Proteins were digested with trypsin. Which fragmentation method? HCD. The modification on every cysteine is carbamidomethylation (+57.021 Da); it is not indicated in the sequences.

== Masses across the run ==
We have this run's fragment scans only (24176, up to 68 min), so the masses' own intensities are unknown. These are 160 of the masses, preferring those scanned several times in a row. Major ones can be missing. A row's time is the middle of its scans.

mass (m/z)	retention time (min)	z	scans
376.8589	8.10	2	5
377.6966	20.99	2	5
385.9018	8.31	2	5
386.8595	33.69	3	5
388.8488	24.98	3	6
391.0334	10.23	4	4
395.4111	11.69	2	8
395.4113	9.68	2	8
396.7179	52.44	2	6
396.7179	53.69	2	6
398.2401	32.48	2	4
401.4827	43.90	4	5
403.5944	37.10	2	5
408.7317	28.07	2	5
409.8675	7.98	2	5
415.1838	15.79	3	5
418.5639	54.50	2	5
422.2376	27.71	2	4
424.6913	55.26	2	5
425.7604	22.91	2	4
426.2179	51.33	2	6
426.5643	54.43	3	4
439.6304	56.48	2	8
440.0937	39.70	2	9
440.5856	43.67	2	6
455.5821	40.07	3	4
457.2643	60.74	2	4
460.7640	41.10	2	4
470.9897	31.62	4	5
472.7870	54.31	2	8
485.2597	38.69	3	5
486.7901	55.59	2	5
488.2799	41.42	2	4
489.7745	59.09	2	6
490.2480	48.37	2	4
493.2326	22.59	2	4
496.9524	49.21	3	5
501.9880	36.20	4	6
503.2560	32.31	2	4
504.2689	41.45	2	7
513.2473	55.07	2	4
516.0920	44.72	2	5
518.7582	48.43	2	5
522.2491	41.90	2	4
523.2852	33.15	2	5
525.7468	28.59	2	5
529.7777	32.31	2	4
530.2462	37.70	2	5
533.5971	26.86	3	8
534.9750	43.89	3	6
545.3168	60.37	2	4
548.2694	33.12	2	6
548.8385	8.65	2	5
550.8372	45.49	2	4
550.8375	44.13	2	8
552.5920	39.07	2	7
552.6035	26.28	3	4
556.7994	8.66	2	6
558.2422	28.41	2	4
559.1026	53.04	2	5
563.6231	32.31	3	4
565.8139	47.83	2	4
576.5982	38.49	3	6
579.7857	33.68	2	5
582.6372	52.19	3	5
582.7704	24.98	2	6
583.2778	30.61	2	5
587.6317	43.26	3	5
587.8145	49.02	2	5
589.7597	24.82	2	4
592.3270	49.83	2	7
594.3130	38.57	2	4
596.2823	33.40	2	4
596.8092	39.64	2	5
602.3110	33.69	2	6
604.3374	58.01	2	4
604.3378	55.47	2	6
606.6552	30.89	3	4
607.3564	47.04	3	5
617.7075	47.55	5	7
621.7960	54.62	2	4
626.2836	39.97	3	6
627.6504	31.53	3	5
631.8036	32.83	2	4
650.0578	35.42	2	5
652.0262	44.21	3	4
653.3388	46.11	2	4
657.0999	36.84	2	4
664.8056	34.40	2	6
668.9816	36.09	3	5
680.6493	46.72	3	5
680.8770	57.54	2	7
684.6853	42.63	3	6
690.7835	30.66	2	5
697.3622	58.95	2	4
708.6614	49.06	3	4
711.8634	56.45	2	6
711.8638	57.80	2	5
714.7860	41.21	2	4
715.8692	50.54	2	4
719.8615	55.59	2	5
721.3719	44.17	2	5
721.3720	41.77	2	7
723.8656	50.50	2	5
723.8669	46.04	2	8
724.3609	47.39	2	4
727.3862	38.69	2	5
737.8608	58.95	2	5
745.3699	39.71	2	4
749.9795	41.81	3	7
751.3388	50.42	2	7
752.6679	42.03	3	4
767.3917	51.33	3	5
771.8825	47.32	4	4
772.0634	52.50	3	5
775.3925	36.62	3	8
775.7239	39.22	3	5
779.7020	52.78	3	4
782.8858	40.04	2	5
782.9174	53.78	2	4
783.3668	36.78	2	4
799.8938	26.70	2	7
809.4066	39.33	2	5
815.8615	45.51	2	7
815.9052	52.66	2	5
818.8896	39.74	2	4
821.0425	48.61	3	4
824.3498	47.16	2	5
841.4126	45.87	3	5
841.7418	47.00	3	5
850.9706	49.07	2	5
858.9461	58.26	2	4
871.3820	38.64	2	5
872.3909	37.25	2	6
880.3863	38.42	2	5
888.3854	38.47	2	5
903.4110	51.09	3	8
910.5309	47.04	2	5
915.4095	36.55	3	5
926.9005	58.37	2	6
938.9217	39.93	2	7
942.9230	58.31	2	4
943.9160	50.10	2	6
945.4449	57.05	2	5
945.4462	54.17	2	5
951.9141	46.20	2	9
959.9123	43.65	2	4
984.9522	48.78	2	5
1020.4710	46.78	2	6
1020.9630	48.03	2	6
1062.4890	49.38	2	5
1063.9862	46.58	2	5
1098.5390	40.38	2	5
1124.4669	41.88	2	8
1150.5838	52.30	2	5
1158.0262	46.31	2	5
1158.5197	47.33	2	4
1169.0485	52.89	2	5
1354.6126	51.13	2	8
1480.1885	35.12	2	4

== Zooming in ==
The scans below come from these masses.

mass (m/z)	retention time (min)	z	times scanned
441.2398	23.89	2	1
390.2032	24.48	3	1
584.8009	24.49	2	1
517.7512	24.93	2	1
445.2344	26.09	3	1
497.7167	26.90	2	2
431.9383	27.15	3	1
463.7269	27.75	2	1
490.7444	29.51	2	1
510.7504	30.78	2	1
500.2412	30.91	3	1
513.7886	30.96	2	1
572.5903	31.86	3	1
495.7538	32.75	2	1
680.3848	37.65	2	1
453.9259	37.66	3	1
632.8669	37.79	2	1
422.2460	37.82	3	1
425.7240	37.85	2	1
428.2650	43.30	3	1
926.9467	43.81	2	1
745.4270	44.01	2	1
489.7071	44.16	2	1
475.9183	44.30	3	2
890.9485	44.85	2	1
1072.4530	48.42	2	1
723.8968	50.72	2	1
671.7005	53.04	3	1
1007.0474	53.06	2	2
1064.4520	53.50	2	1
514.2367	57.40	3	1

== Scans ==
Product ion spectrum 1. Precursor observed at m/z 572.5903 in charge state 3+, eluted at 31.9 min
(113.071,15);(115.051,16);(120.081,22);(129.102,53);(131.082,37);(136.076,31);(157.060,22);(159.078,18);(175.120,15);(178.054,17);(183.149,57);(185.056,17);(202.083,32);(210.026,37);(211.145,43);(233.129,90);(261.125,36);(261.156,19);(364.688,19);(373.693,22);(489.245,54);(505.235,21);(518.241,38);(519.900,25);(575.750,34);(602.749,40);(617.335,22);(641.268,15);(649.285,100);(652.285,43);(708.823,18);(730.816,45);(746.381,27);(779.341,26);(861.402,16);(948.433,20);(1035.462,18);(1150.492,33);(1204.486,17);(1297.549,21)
Ion assignments: 175.120 -> y1 +R, 489.245 -> y4 +GQE, 617.335 -> y5 +K, 746.381 -> y6 +E, 373.693 -> y6++, 861.402 -> y7 +D, 948.433 -> y8 +S, 1035.462 -> y9 +S, 518.241 -> y9++, 1150.492 -> y10 +D, 575.750 -> y10++, 1297.549 -> y11 +F, 649.285 -> y11++, 730.816 -> y12++ +Y, 779.341 -> y13++ +P, 519.900 -> y13+++, 159.078 -> b2 +GT, 364.688 -> y6-H2O++, 131.082 -> a2, 233.129 -> int(PY-CO), 261.125 -> int(PY), 120.081 -> imm F, 136.076 -> imm Y
Peptide call: GTPYFDSSDEKGQER (confidence 99%)

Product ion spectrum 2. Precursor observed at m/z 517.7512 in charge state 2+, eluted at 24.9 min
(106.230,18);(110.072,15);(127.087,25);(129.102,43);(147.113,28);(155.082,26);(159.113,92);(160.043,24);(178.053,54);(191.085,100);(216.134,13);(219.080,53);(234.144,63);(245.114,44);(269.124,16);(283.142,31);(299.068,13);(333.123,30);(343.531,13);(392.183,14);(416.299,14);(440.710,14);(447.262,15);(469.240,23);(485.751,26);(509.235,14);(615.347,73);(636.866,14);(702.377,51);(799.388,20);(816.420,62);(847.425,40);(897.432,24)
Ion assignments: 147.113 -> y1 +K, 234.144 -> y2 +S, 447.262 -> y4 +NV, 615.347 -> y6 +PA, 702.377 -> y7 +S, 816.420 -> y8 +N, 219.080 -> b2 +M[Oxidation]A, 333.123 -> b3 +N, 129.102 -> y1-H2O, 216.134 -> y2-H2O, 799.388 -> y8-NH3, 155.082 -> b2-CH4SO, 269.124 -> b3-CH4SO, 191.085 -> a2, 485.751 -> prec-CH4SO++, 509.235 -> prec-NH3++, 283.142 -> int(PAN), 469.240 -> int(PANVS)
Peptide call: M[Oxidation]ANSPANVSK (confidence 99%)

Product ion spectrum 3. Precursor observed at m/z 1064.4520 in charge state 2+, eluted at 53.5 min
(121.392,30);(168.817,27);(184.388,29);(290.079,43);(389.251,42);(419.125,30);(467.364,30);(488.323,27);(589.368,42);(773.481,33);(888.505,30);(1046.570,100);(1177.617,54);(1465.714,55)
Ion assignments: 389.251 -> y3 +LTR, 488.323 -> y4 +V, 589.368 -> y5 +T, 773.481 -> y7 +AL, 888.505 -> y8 +D, 1046.570 -> y10 +SA, 1177.617 -> y11 +M, 1465.714 -> y13 +CQ, 290.079 -> b2 +CE, 419.125 -> b3 +E
Peptide call: CEEEDCQMSADALTVLTR (confidence 99%)

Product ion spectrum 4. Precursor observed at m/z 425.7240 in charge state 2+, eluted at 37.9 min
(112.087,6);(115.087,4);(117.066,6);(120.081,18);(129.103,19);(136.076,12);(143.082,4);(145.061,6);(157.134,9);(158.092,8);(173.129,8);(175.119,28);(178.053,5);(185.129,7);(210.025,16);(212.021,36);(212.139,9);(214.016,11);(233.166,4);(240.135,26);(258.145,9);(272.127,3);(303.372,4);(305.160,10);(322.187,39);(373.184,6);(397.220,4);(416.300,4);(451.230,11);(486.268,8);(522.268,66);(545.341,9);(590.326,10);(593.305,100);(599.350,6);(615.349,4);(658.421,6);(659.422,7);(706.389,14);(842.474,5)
Ion assignments: 175.119 -> y1 +R, 322.187 -> y2 +F, 451.230 -> y3 +E, 522.268 -> y4 +A, 593.305 -> y5 +A, 706.389 -> y6 +L, 145.061 -> b2 +GS, 258.145 -> b3 +L, 158.092 -> y1-NH3, 305.160 -> y2-NH3, 240.135 -> b3-H2O, 117.066 -> a2, 115.087 -> int(AA-CO), 143.082 -> int(AA), 157.134 -> int(LA-CO), 185.129 -> int(LA), 112.087 -> imm R-NH3, 120.081 -> imm F
Peptide call: GSLAAEFR (confidence 99%)

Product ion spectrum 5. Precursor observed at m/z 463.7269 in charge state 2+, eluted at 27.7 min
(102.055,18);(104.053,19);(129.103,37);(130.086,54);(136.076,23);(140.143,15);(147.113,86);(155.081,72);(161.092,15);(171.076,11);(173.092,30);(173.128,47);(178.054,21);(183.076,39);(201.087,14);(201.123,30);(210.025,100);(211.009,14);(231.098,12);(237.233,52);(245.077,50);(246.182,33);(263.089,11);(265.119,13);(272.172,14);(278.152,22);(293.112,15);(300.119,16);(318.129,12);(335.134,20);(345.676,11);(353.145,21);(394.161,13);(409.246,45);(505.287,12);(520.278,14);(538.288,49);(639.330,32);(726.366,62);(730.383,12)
Ion assignments: 147.113 -> y1 +K, 246.182 -> y2 +V, 409.246 -> y3 +Y, 538.288 -> y4 +E, 639.330 -> y5 +T, 726.366 -> y6 +S, 201.087 -> b2 +EA, 129.103 -> y1-H2O, 130.086 -> y1-NH3, 520.278 -> y4-H2O, 183.076 -> b2-H2O, 102.055 -> a1, 173.092 -> a2, 231.098 -> int(TE), 265.119 -> int(EY-CO), 293.112 -> int(EY), 300.119 -> int(STE-H2O), 318.129 -> int(STE), 394.161 -> int(TEY), 136.076 -> imm Y
Peptide call: EASTEYVK (confidence 99%)

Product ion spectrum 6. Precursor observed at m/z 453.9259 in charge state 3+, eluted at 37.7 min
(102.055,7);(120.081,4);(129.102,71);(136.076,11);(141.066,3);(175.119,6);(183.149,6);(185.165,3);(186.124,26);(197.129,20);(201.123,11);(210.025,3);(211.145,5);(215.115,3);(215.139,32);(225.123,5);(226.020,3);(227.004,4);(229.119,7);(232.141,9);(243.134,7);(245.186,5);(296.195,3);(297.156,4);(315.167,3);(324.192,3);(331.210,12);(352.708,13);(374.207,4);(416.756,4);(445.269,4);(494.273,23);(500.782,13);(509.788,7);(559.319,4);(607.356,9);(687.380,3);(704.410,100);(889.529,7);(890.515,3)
Ion assignments: 175.119 -> y1 +R, 232.141 -> y2 +G, 331.210 -> y3 +V, 494.273 -> y4 +Y, 607.356 -> y5 +L, 704.410 -> y6 +P, 352.708 -> y6++, 416.756 -> y7++ +K, 889.529 -> y8 +G, 445.269 -> y8++, 509.788 -> y9++ +E, 559.319 -> y10++ +V, 243.134 -> b2 +EL, 215.115 -> y2-NH3, 687.380 -> y6-NH3, 500.782 -> y9-H2O++, 225.123 -> b2-H2O, 324.192 -> b3-H2O, 102.055 -> a1, 215.139 -> a2, 183.149 -> int(PL-CO), 186.124 -> int(GK), 201.123 -> int(VE-CO), 211.145 -> int(PL), 229.119 -> int(VE), 297.156 -> int(EGK-H2O), 315.167 -> int(EGK), 374.207 -> int(PLY), 136.076 -> imm Y
Peptide call: ELVEGKPLYVGR (confidence 99%)

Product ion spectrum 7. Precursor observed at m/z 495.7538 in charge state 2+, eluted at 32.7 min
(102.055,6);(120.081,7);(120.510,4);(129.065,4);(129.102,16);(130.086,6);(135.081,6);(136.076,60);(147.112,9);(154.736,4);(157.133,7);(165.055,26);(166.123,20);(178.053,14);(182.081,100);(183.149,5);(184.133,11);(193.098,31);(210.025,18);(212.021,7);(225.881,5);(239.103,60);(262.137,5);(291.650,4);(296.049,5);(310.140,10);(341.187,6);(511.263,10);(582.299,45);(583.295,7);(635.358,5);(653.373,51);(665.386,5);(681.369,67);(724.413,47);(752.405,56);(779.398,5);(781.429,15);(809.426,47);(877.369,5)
Ion assignments: 182.081 -> y1 +Y, 239.103 -> y2 +G, 310.140 -> y3 +A, 511.263 -> b5, 582.299 -> b6 +A, 291.650 -> b6++, 681.369 -> b7 +V, 341.187 -> b7++, 752.405 -> b8 +A, 809.426 -> b9 +G, 653.373 -> a7, 724.413 -> a8, 781.429 -> a9, 129.065 -> int(GA), 102.055 -> imm E, 136.076 -> imm Y
Peptide call: RPGAEAVAGY (confidence 99%)

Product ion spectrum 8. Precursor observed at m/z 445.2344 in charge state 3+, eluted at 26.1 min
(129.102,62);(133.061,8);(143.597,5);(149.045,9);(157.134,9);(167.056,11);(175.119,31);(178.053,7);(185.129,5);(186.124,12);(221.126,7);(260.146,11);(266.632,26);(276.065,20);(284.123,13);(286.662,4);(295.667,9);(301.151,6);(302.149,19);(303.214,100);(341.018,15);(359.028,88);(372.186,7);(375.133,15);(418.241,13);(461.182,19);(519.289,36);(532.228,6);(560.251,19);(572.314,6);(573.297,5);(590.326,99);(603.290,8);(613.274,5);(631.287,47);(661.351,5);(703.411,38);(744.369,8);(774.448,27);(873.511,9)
Ion assignments: 175.119 -> y1 +R, 303.214 -> y2 +K, 418.241 -> y3 +D, 519.289 -> y4 +T, 260.146 -> y4++, 590.326 -> y5 +A, 295.667 -> y5++, 703.411 -> y6 +I, 774.448 -> y7 +A, 873.511 -> y8 +V, 186.124 -> b2 +GK, 301.151 -> b3 +D, 461.182 -> b4 +C, 560.251 -> b5 +V, 631.287 -> b6 +A, 744.369 -> b7 +I, 143.597 -> y2-NH3++, 572.314 -> y5-H2O, 573.297 -> y5-NH3, 286.662 -> y5-H2O++, 284.123 -> b3-NH3, 613.274 -> b6-H2O, 603.290 -> a6, 157.134 -> int(AI-CO), 185.129 -> int(AI), 276.065 -> int(DC), 375.133 -> int(DCV)
Peptide call: GKDCVAIATDKR (confidence 99%)

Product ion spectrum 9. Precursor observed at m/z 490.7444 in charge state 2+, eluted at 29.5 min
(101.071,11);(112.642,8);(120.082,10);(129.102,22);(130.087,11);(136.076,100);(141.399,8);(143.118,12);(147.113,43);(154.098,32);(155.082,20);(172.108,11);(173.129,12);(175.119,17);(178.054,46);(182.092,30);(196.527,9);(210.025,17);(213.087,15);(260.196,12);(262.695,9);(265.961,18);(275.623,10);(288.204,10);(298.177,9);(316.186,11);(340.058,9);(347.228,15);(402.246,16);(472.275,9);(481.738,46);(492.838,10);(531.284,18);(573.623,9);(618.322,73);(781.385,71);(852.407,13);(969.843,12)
Ion assignments: 175.119 -> y1 +R, 288.204 -> y2 +I, 402.246 -> y3 +N, 531.284 -> y4 +E, 618.322 -> y5 +S, 781.385 -> y6 +Y, 182.092 -> b2-H2O, 101.071 -> a1, 172.108 -> a2, 481.738 -> prec-H2O++, 136.076 -> imm Y
Peptide call: QAYSENIR (confidence 99%)

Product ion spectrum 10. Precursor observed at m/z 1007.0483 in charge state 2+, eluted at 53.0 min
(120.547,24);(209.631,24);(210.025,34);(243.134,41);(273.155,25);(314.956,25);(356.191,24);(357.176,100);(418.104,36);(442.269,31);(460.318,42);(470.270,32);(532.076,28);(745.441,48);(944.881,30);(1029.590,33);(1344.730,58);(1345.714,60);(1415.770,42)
Ion assignments: 460.318 -> y4, 745.441 -> y7 +GEV, 1029.590 -> y10 +GQV, 1344.730 -> y13 +SDL, 1415.770 -> y14 +A, 243.134 -> b2 +LE, 357.176 -> b3 +N, 356.191 -> int(NLQ)
Peptide call: LENLQASDLGQVGEVVITK (confidence 90%)

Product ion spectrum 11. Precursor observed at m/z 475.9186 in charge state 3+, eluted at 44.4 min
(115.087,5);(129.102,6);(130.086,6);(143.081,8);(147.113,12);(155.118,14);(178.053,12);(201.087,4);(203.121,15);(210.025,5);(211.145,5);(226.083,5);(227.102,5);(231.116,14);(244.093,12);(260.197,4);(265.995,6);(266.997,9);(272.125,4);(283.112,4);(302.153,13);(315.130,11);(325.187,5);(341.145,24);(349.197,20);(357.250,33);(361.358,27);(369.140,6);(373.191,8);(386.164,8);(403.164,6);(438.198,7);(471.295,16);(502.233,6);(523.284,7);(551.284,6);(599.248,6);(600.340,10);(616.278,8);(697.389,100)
Ion assignments: 147.113 -> y1 +K, 260.197 -> y2 +L, 357.250 -> y3 +P, 471.295 -> y4 +N, 600.340 -> y5 +E, 697.389 -> y6 +P, 349.197 -> y6++, 231.116 -> b2 +VM, 302.153 -> b3 +A, 373.191 -> b4 +A, 502.233 -> b5 +E, 616.278 -> b6 +N, 129.102 -> y1-H2O, 130.086 -> y1-NH3, 599.248 -> b6-NH3, 203.121 -> a2, 115.087 -> int(AA-CO), 143.081 -> int(AA), 201.087 -> int(AE), 211.145 -> int(IP), 226.083 -> int(EN-H2O), 227.102 -> int(PE), 244.093 -> int(EN), 272.125 -> int(AAE), 315.130 -> int(AEN), 325.187 -> int(NIP), 341.145 -> int(PEN), 403.164 -> int(MAAE), 438.198 -> int(PENP), 551.284 -> int(PENPL)
Peptide call: VMAAENIPENPLK (confidence 99%)

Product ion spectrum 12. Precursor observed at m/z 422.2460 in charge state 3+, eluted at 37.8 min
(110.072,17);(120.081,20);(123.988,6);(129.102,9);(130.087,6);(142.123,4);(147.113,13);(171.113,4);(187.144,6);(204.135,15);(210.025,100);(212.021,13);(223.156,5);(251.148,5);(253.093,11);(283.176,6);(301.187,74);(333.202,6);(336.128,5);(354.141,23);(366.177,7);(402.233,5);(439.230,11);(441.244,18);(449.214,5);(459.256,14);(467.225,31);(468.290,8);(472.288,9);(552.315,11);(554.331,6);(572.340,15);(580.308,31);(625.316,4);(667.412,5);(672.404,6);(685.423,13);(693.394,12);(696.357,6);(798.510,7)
Ion assignments: 147.113 -> y1 +K, 204.135 -> y2 +G, 301.187 -> y3 +P, 402.233 -> y4 +T, 459.256 -> y5 +G, 572.340 -> y6 +I, 685.423 -> y7 +I, 798.510 -> y8 +I, 468.290 -> y9++ +H, 467.225 -> b4, 580.308 -> b5 +I, 693.394 -> b6 +I, 129.102 -> y1-H2O, 130.087 -> y1-NH3, 283.176 -> y3-H2O, 441.244 -> y5-H2O, 554.331 -> y6-H2O, 667.412 -> y7-H2O, 449.214 -> b4-H2O, 187.144 -> a2, 439.230 -> a4, 552.315 -> a5, 171.113 -> int(IG), 223.156 -> int(HI-CO), 251.148 -> int(HI), 253.093 -> int(DH), 336.128 -> int(TDH-H2O), 354.141 -> int(TDH), 366.177 -> int(DHI), 110.072 -> imm H
Peptide call: LTDHIIIGTPGK (confidence 50%); alternatively ITDHILIGTPGK (confidence 50%)

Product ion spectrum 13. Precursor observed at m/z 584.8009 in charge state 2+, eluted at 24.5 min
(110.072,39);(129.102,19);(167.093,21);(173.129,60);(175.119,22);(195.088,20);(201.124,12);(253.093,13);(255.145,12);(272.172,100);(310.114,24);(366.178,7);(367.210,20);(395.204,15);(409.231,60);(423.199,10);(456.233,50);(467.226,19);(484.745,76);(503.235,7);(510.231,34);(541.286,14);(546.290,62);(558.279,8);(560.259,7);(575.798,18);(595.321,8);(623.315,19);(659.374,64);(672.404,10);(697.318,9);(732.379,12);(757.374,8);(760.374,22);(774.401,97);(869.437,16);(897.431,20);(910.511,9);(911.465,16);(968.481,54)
Ion assignments: 175.119 -> y1 +R, 272.172 -> y2 +P, 409.231 -> y3 +H, 546.290 -> y4 +H, 659.374 -> y5 +I, 774.401 -> y6 +D, 911.465 -> y7 +H, 456.233 -> y7++, 968.481 -> y8 +G, 484.745 -> y8++, 541.286 -> y9++ +L, 201.124 -> b2 +SL, 395.204 -> b4 +GH, 510.231 -> b5 +D, 623.315 -> b6 +I, 760.374 -> b7 +H, 897.431 -> b8 +H, 255.145 -> y2-NH3, 757.374 -> y6-NH3, 173.129 -> a2, 367.210 -> a4, 595.321 -> a6, 732.379 -> a7, 869.437 -> a8, 575.798 -> prec-H2O++, 167.093 -> int(GH-CO), 195.088 -> int(GH), 253.093 -> int(HD), 310.114 -> int(GHD), 366.178 -> int(HDI), 423.199 -> int(LGHD), 503.235 -> int(HDIH), 110.072 -> imm H
Peptide call: SLGHDIHHPR (confidence 99%)

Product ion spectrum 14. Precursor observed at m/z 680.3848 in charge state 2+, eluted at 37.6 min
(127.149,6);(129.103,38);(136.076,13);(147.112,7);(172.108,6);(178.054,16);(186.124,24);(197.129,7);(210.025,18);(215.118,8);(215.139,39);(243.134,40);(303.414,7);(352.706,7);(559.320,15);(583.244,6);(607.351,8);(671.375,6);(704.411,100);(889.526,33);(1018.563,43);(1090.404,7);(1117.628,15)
Same neutral mass as scan 6, at another charge and at about the same time. The peaks in common include that scan's b2, y5, y6, y6++, y8 and y10++.
Ion assignments: 607.351 -> y5, 704.411 -> y6 +P, 352.706 -> y6++, 889.526 -> y8 +GK, 1018.563 -> y9 +E, 1117.628 -> y10 +V, 559.320 -> y10++, 243.134 -> b2 +EL, 215.139 -> a2, 671.375 -> prec-H2O++, 186.124 -> int(GK), 136.076 -> imm Y
Peptide call: ELVEGKPLYVGR (confidence 90%)

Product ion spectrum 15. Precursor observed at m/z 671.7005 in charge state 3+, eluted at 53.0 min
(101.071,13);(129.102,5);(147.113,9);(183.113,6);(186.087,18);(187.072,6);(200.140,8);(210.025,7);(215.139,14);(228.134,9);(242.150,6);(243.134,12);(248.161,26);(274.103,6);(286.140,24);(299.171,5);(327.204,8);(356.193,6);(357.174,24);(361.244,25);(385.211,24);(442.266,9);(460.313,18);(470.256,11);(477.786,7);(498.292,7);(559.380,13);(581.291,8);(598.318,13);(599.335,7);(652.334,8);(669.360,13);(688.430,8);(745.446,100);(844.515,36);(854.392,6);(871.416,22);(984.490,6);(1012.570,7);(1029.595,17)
The same neutral mass as scan 10, in a different charge state and at about the same time. Recurring here: that scan's b2, b3, y4, y7 and y10.
Ion assignments: 147.113 -> y1 +K, 248.161 -> y2 +T, 361.244 -> y3 +I, 460.313 -> y4 +V, 559.380 -> y5 +V, 688.430 -> y6 +E, 745.446 -> y7 +G, 844.515 -> y8 +V, 1029.595 -> y10 +GQ, 243.134 -> b2 +LE, 357.174 -> b3 +N, 598.318 -> b5 +LQ, 669.360 -> b6 +A, 871.416 -> b8 +SD, 129.102 -> y1-H2O, 477.786 -> y9-H2O++, 1012.570 -> y10-NH3, 581.291 -> b5-NH3, 652.334 -> b6-NH3, 854.392 -> b8-NH3, 215.139 -> a2, 186.087 -> int(GQ), 187.072 -> int(GE), 200.140 -> int(NL-CO), 228.134 -> int(NL), 242.150 -> int(LQ), 274.103 -> int(ASD), 286.140 -> int(DLG), 299.171 -> int(LGQ), 356.193 -> int(NLQ), 385.211 -> int(VGEV), 101.071 -> imm Q
Peptide call: LENLQASDLGQVGEVVITK (confidence 99%)

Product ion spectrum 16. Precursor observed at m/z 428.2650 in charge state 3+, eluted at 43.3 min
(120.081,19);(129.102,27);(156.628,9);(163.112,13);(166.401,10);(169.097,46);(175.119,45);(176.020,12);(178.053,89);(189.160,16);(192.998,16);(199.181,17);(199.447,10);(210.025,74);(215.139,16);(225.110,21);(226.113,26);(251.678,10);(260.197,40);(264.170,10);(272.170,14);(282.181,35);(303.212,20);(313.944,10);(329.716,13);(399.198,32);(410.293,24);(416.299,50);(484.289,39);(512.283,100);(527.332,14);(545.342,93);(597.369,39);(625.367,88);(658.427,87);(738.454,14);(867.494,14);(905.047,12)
Ion assignments: 175.119 -> y1 +R, 545.342 -> y5, 658.427 -> y6 +L, 329.716 -> y6++, 625.367 -> b7, 738.454 -> b8 +L, 264.170 -> y5-H2O++, 597.369 -> a7
Peptide call: TAGPIKGLLSGLR (confidence 40%)

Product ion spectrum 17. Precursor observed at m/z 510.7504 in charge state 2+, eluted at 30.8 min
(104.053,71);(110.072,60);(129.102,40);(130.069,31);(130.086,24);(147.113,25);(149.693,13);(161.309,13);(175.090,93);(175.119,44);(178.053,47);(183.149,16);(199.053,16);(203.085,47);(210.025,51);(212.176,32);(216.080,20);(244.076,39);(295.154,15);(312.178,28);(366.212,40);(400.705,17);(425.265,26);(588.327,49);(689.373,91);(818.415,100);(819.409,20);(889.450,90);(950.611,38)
Ion assignments: 175.119 -> y1 +R, 312.178 -> y2 +H, 425.265 -> y3 +L, 588.327 -> y4 +Y, 689.373 -> y5 +T, 818.415 -> y6 +E, 889.450 -> y7 +A, 203.085 -> b2 +MA, 295.154 -> y2-NH3, 400.705 -> y6-H2O++, 175.090 -> a2, 104.053 -> imm M, 110.072 -> imm H
Peptide call: MAETYLHR (confidence 99%)

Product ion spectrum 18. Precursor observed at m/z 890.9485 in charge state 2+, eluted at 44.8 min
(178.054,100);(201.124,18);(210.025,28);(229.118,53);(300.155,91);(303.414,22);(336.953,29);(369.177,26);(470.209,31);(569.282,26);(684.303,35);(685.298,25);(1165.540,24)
Ion assignments: 470.209 -> y3 +CYK, 569.282 -> y4 +V, 684.303 -> y5 +D, 229.118 -> b2 +ID, 300.155 -> b3 +A, 1165.540 -> y9-NH3, 201.124 -> a2
Peptide call: IDAVTVQN[Deamidated]VRDVCYK (confidence 55%); alternatively IDAVTVQ[Deamidated]NVRDVCYK (confidence 15%)

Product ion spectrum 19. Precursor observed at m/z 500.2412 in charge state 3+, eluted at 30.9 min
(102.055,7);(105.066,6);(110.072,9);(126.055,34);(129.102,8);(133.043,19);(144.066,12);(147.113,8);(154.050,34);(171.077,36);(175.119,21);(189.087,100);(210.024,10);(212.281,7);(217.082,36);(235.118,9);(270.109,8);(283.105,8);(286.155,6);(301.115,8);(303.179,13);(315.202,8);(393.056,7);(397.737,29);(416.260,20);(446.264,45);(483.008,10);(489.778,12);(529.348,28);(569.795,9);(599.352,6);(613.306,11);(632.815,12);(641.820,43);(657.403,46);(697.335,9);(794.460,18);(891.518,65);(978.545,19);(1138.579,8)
Ion assignments: 175.119 -> y1 +R, 303.179 -> y2 +Q, 416.260 -> y3 +L, 529.348 -> y4 +L, 657.403 -> y5 +Q, 794.460 -> y6 +H, 397.737 -> y6++, 891.518 -> y7 +P, 446.264 -> y7++, 978.545 -> y8 +S, 489.778 -> y8++, 1138.579 -> y9 +C, 569.795 -> y9++, 613.306 -> y10++ +S, 641.820 -> y11++ +G, 217.082 -> b2 +SE, 286.155 -> y2-NH3, 632.815 -> y11-H2O++, 697.335 -> y12-H2O++, 189.087 -> a2, 235.118 -> int(PH), 102.055 -> imm E, 110.072 -> imm H, 133.043 -> imm C(cam)
Peptide call: SEGSCSPHQLLQR (confidence 99%)

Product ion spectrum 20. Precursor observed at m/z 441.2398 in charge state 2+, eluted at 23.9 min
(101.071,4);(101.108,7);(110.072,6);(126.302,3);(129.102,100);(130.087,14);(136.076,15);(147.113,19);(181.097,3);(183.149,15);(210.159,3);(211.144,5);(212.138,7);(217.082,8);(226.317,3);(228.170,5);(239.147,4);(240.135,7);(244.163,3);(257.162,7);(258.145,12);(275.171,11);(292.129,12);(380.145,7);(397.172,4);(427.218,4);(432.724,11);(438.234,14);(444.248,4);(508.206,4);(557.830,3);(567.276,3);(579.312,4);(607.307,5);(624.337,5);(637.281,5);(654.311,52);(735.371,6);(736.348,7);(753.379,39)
Ion assignments: 147.113 -> y1 +K, 275.171 -> y2 +Q, 438.234 -> y3 +Y, 567.276 -> y4 +E, 654.311 -> y5 +S, 753.379 -> y6 +V, 228.170 -> b2 +KV, 444.248 -> b4 +SE, 607.307 -> b5 +Y, 735.371 -> b6 +Q, 129.102 -> y1-H2O, 130.087 -> y1-NH3, 257.162 -> y2-H2O, 258.145 -> y2-NH3, 637.281 -> y5-NH3, 736.348 -> y6-NH3, 210.159 -> b2-H2O, 211.144 -> b2-NH3, 427.218 -> b4-NH3, 101.108 -> a1, 579.312 -> a5, 432.724 -> prec-NH3++, 217.082 -> int(SE), 292.129 -> int(YQ), 380.145 -> int(SEY), 508.206 -> int(SEYQ), 101.071 -> imm Q, 136.076 -> imm Y
Peptide call: KVSEYQK (confidence 99%)

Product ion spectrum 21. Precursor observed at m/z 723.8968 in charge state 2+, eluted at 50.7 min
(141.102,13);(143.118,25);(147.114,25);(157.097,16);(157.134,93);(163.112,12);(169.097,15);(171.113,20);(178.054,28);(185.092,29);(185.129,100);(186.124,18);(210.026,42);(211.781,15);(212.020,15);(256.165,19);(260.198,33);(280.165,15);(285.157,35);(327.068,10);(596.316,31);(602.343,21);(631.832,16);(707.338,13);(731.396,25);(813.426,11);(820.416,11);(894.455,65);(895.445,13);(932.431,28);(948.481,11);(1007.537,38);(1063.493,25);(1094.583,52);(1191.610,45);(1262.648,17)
Ion assignments: 147.114 -> y1 +K, 260.198 -> y2 +I, 602.343 -> y5 +NLD, 731.396 -> y6 +E, 894.455 -> y7 +Y, 1007.537 -> y8 +I, 1094.583 -> y9 +S, 1191.610 -> y10 +P, 596.316 -> y10++, 1262.648 -> y11 +A, 631.832 -> y11++, 185.129 -> b2 +AI, 256.165 -> b3 +A, 157.134 -> a2, 141.102 -> int(AP-CO), 157.097 -> int(PS-CO), 169.097 -> int(AP), 185.092 -> int(PS)
Peptide call: AIAPSIYENLDIK (confidence 99%)

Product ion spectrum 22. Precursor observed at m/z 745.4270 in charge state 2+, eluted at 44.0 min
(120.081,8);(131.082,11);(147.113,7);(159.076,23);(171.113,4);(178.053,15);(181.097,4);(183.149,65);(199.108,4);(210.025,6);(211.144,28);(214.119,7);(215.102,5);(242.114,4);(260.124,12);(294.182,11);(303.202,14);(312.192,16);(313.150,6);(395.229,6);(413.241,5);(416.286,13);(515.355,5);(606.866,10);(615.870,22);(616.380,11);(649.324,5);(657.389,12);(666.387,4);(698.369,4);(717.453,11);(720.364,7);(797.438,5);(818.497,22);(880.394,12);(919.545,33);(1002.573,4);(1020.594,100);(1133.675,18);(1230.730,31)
Ion assignments: 147.113 -> y1 +K, 303.202 -> y3 +GV, 416.286 -> y4 +I, 515.355 -> y5 +V, 717.453 -> y7 +TT, 818.497 -> y8 +T, 919.545 -> y9 +T, 1020.594 -> y10 +T, 1133.675 -> y11 +I, 1230.730 -> y12 +P, 615.870 -> y12++, 666.387 -> y13++ +T, 159.076 -> b2 +SA, 260.124 -> b3 +T, 1002.573 -> y10-H2O, 606.866 -> y12-H2O++, 657.389 -> y13-H2O++, 242.114 -> b3-H2O, 131.082 -> a2, 171.113 -> int(IG), 181.097 -> int(TP-H2O), 183.149 -> int(PI-CO), 199.108 -> int(TP), 211.144 -> int(PI), 294.182 -> int(TPI-H2O), 312.192 -> int(TPI), 413.241 -> int(TPIT)
Peptide call: SATPITTTTTVIGVK (confidence 99%)

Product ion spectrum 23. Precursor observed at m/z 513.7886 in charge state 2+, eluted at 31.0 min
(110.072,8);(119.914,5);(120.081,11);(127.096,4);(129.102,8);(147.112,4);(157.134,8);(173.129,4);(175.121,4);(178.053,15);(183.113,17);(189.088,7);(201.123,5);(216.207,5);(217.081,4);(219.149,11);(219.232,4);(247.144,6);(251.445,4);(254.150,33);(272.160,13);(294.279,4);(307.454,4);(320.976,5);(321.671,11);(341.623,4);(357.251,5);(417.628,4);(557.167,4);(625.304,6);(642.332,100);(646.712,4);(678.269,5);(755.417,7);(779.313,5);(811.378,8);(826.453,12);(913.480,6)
Ion assignments: 175.121 -> y1 +R, 642.332 -> y5, 321.671 -> y5++, 755.417 -> y6 +I, 826.453 -> y7 +A, 913.480 -> y8 +S, 201.123 -> b2 +LS, 272.160 -> b3 +A, 625.304 -> y5-NH3, 183.113 -> b2-H2O, 254.150 -> b3-H2O, 173.129 -> a2
Peptide call: LSAIPQNQR (confidence 99%)

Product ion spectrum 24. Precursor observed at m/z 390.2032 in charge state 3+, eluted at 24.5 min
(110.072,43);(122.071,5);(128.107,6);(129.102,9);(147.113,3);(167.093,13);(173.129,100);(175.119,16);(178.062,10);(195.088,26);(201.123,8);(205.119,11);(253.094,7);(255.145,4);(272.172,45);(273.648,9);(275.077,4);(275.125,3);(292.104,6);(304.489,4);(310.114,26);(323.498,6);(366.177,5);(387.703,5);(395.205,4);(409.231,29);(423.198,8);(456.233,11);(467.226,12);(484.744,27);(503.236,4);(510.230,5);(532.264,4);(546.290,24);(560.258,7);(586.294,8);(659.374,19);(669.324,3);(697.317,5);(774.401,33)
Same neutral mass as scan 13, in a different charge state and at about the same time. Shared peaks include scan 13's y1, y2, y3, y4, y5, y6, y7++ and y8++.
Ion assignments: 175.119 -> y1 +R, 272.172 -> y2 +P, 409.231 -> y3 +H, 205.119 -> y3++, 546.290 -> y4 +H, 273.648 -> y4++, 659.374 -> y5 +I, 774.401 -> y6 +D, 387.703 -> y6++, 456.233 -> y7++ +H, 304.489 -> y7+++, 484.744 -> y8++ +G, 323.498 -> y8+++, 201.123 -> b2 +SL, 395.205 -> b4 +GH, 510.230 -> b5 +D, 255.145 -> y2-NH3, 173.129 -> a2, 167.093 -> int(GH-CO), 195.088 -> int(GH), 253.094 -> int(HD), 275.125 -> int(HH), 310.114 -> int(GHD), 366.177 -> int(HDI), 423.198 -> int(LGHD), 503.236 -> int(HDIH), 110.072 -> imm H
Peptide call: SLGHDIHHPR (confidence 99%)

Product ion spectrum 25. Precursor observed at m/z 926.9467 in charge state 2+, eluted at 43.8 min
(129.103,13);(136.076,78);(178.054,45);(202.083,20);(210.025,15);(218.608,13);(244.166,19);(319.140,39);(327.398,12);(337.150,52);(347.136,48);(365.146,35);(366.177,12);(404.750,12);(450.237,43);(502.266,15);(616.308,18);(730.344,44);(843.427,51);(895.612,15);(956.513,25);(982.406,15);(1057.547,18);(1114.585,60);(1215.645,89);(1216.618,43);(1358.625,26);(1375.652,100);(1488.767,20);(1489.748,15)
Ion assignments: 244.166 -> y2 +PK, 502.266 -> y5 +GNS, 616.308 -> y6 +N, 730.344 -> y7 +N, 843.427 -> y8 +L, 956.513 -> y9 +L, 1057.547 -> y10 +T, 1114.585 -> y11 +G, 1215.645 -> y12 +T, 1375.652 -> y13 +C, 1488.767 -> y14 +I, 202.083 -> b3 +GGS, 365.146 -> b4 +Y, 129.103 -> y1-H2O, 1358.625 -> y13-NH3, 347.136 -> b4-H2O, 337.150 -> a4, 136.076 -> imm Y
Peptide call: GGSYICTGTLLNNGNSPK (confidence 99%)

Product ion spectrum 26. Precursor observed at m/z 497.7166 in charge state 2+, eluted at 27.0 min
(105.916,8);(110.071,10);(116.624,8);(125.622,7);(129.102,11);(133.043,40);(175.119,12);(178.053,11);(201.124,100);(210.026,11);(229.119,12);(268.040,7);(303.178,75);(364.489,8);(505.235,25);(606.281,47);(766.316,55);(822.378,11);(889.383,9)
Ion assignments: 175.119 -> y1 +R, 303.178 -> y2 +Q, 505.235 -> y4 +SD, 606.281 -> y5 +T, 766.316 -> y6 +C, 229.119 -> b2 +DL, 201.124 -> a2, 133.043 -> imm C(cam)
Peptide call: DLCTSDQR (confidence 99%)

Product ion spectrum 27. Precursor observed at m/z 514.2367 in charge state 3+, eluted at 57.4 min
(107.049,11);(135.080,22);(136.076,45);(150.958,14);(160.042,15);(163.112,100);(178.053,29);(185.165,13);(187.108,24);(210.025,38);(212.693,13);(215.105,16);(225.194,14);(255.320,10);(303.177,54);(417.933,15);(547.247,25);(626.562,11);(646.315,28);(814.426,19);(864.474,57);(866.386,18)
Ion assignments: 303.177 -> y2 +QR, 547.247 -> y4 +ED, 646.315 -> y5 +V, 215.105 -> b2 +DV, 187.108 -> a2, 136.076 -> imm Y
Peptide call: DVESMLGYVEDQR (confidence 90%)

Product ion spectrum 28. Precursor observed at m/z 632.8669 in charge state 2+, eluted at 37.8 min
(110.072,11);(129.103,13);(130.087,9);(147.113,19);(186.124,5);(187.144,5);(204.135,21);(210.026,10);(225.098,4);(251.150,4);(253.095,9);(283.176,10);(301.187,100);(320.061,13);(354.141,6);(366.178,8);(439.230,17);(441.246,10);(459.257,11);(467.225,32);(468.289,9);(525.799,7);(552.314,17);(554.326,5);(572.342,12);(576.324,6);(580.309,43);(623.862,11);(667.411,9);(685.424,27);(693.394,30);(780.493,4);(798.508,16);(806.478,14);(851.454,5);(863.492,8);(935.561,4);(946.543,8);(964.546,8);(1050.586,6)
Ion assignments: 147.113 -> y1 +K, 204.135 -> y2 +G, 301.187 -> y3 +P, 459.257 -> y5 +GT, 572.342 -> y6 +I, 685.424 -> y7 +I, 798.508 -> y8 +I, 935.561 -> y9 +H, 468.289 -> y9++, 1050.586 -> y10 +D, 525.799 -> y10++, 576.324 -> y11++ +T, 467.225 -> b4, 580.309 -> b5 +I, 693.394 -> b6 +I, 806.478 -> b7 +I, 863.492 -> b8 +G, 964.546 -> b9 +T, 129.103 -> y1-H2O, 130.087 -> y1-NH3, 186.124 -> y2-H2O, 283.176 -> y3-H2O, 441.246 -> y5-H2O, 554.326 -> y6-H2O, 667.411 -> y7-H2O, 780.493 -> y8-H2O, 946.543 -> b9-H2O, 187.144 -> a2, 439.230 -> a4, 552.314 -> a5, 623.862 -> prec-H2O++, 225.098 -> int(DH-CO), 251.150 -> int(HI), 253.095 -> int(DH), 354.141 -> int(TDH), 366.178 -> int(DHI), 110.072 -> imm H
Peptide call: LTDHIIIGTPGK (confidence 50%); alternatively ITDHILIGTPGK (confidence 50%)

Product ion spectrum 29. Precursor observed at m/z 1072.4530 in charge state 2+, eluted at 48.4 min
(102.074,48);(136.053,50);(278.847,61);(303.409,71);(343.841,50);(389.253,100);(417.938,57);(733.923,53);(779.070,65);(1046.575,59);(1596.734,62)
Ion assignments: 389.253 -> y3 +LTR, 1046.575 -> y10, 1596.734 -> y14
Peptide call: CEEEDCQM[Oxidation]SADALTVLTR (confidence 60%)

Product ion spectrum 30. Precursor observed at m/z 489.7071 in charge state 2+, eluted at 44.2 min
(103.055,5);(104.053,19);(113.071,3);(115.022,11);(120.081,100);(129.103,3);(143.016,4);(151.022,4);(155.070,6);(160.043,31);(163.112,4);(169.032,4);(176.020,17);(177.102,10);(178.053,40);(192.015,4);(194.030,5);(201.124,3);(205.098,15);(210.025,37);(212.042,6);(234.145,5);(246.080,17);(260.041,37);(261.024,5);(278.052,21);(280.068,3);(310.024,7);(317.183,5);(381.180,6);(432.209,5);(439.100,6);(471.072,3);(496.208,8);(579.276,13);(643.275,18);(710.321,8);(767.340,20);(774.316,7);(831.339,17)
Ion assignments: 234.145 -> y2 +SK, 381.180 -> y3 +M[Oxidation], 496.208 -> y4 +D, 643.275 -> y5 +F, 774.316 -> y6 +M, 831.339 -> y7 +G, 205.098 -> b2 +FG, 129.103 -> y1-H2O, 317.183 -> y3-CH4SO, 432.209 -> y4-CH4SO, 579.276 -> y5-CH4SO, 710.321 -> y6-CH4SO, 767.340 -> y7-CH4SO, 177.102 -> a2, 104.053 -> imm M, 120.081 -> imm F
Peptide call: FGMFDM[Oxidation]SK (confidence 99%)

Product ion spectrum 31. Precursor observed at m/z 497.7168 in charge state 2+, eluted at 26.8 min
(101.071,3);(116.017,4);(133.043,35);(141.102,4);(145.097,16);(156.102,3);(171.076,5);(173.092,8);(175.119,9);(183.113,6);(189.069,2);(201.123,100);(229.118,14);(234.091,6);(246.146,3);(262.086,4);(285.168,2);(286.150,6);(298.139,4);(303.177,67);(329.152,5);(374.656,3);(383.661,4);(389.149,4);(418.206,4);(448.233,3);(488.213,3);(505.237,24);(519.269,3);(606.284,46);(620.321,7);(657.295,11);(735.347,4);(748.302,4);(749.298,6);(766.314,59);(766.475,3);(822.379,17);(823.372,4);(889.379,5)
The same precursor as scan 26 and at about the same time. The peaks in common include that scan's b2, y1, y2, y4, y5 and y6.
Ion assignments: 175.119 -> y1 +R, 303.177 -> y2 +Q, 418.206 -> y3 +D, 505.237 -> y4 +S, 606.284 -> y5 +T, 766.314 -> y6 +C, 383.661 -> y6++, 229.118 -> b2 +DL, 389.149 -> b3 +C, 285.168 -> y2-H2O, 286.150 -> y2-NH3, 488.213 -> y4-NH3, 748.302 -> y6-H2O, 374.656 -> y6-H2O++, 201.123 -> a2, 234.091 -> int(CT-CO), 262.086 -> int(CT), 101.071 -> imm Q, 133.043 -> imm C(cam)
Peptide call: DLCTSDQR (confidence 99%)
Looks chimeric with: TASDTAMAAR, 2+, precursor 497.74. Ions: 173.092 -> b2, 448.233 -> y4, 519.269 -> y5, 620.321 -> y6, 735.347 -> y7, 822.379 -> y8

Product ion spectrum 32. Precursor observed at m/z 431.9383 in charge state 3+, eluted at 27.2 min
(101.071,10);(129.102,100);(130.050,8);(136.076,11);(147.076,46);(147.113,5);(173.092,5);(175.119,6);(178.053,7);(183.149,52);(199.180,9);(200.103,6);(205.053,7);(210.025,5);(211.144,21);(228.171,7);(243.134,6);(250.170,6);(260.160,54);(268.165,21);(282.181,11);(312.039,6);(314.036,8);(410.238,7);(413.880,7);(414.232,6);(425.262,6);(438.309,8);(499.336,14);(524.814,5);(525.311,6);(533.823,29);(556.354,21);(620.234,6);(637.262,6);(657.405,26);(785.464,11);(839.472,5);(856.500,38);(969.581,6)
Ion assignments: 147.113 -> y1 +K, 499.336 -> y4 +PVR, 250.170 -> y4++, 556.354 -> y5 +G, 657.405 -> y6 +T, 785.464 -> y7 +Q, 856.500 -> y8 +A, 969.581 -> y9 +I, 533.823 -> y10++ +P, 228.171 -> b2 +KV, 438.309 -> b4 +PI, 129.102 -> y1-H2O, 839.472 -> y8-NH3, 524.814 -> y10-H2O++, 525.311 -> y10-NH3++, 211.144 -> b2-NH3, 282.181 -> int(PIA), 410.238 -> int(PIAQ), 414.232 -> int(IAQT), 101.071 -> imm Q
Peptide call: KVPIAQTGPVRK (confidence 99%)

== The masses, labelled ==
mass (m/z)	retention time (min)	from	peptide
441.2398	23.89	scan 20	KVSEYQK
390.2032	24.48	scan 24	SLGHDIHHPR
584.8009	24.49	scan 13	SLGHDIHHPR
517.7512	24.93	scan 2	M[Oxidation]ANSPANVSK
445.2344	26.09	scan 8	GKDCVAIATDKR
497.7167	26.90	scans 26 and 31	DLCTSDQR
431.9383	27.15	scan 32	KVPIAQTGPVRK
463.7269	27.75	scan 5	EASTEYVK
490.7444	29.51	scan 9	QAYSENIR
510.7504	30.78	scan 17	MAETYLHR
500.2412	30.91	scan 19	SEGSCSPHQLLQR
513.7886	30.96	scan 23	LSAIPQNQR
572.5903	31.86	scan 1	GTPYFDSSDEKGQER
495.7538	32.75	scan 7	RPGAEAVAGY
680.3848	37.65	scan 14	ELVEGKPLYVGR
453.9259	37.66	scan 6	ELVEGKPLYVGR
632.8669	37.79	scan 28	LTDHIIIGTPGK (I or L uncertain)
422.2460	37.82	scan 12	LTDHIIIGTPGK (I or L uncertain)
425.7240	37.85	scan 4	GSLAAEFR
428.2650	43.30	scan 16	TAGPIKGLLSGLR (only a guess)
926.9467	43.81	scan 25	GGSYICTGTLLNNGNSPK
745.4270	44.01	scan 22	SATPITTTTTVIGVK
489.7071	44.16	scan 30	FGMFDM[Oxidation]SK
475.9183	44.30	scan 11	VMAAENIPENPLK
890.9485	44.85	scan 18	IDAVTVQN[Deamidated]VRDVCYK (uncertain)
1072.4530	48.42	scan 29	CEEEDCQM[Oxidation]SADALTVLTR (uncertain)
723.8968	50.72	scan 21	AIAPSIYENLDIK
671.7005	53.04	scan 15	LENLQASDLGQVGEVVITK
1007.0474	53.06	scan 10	LENLQASDLGQVGEVVITK
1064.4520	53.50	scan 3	CEEEDCQMSADALTVLTR
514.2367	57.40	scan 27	DVESMLGYVEDQR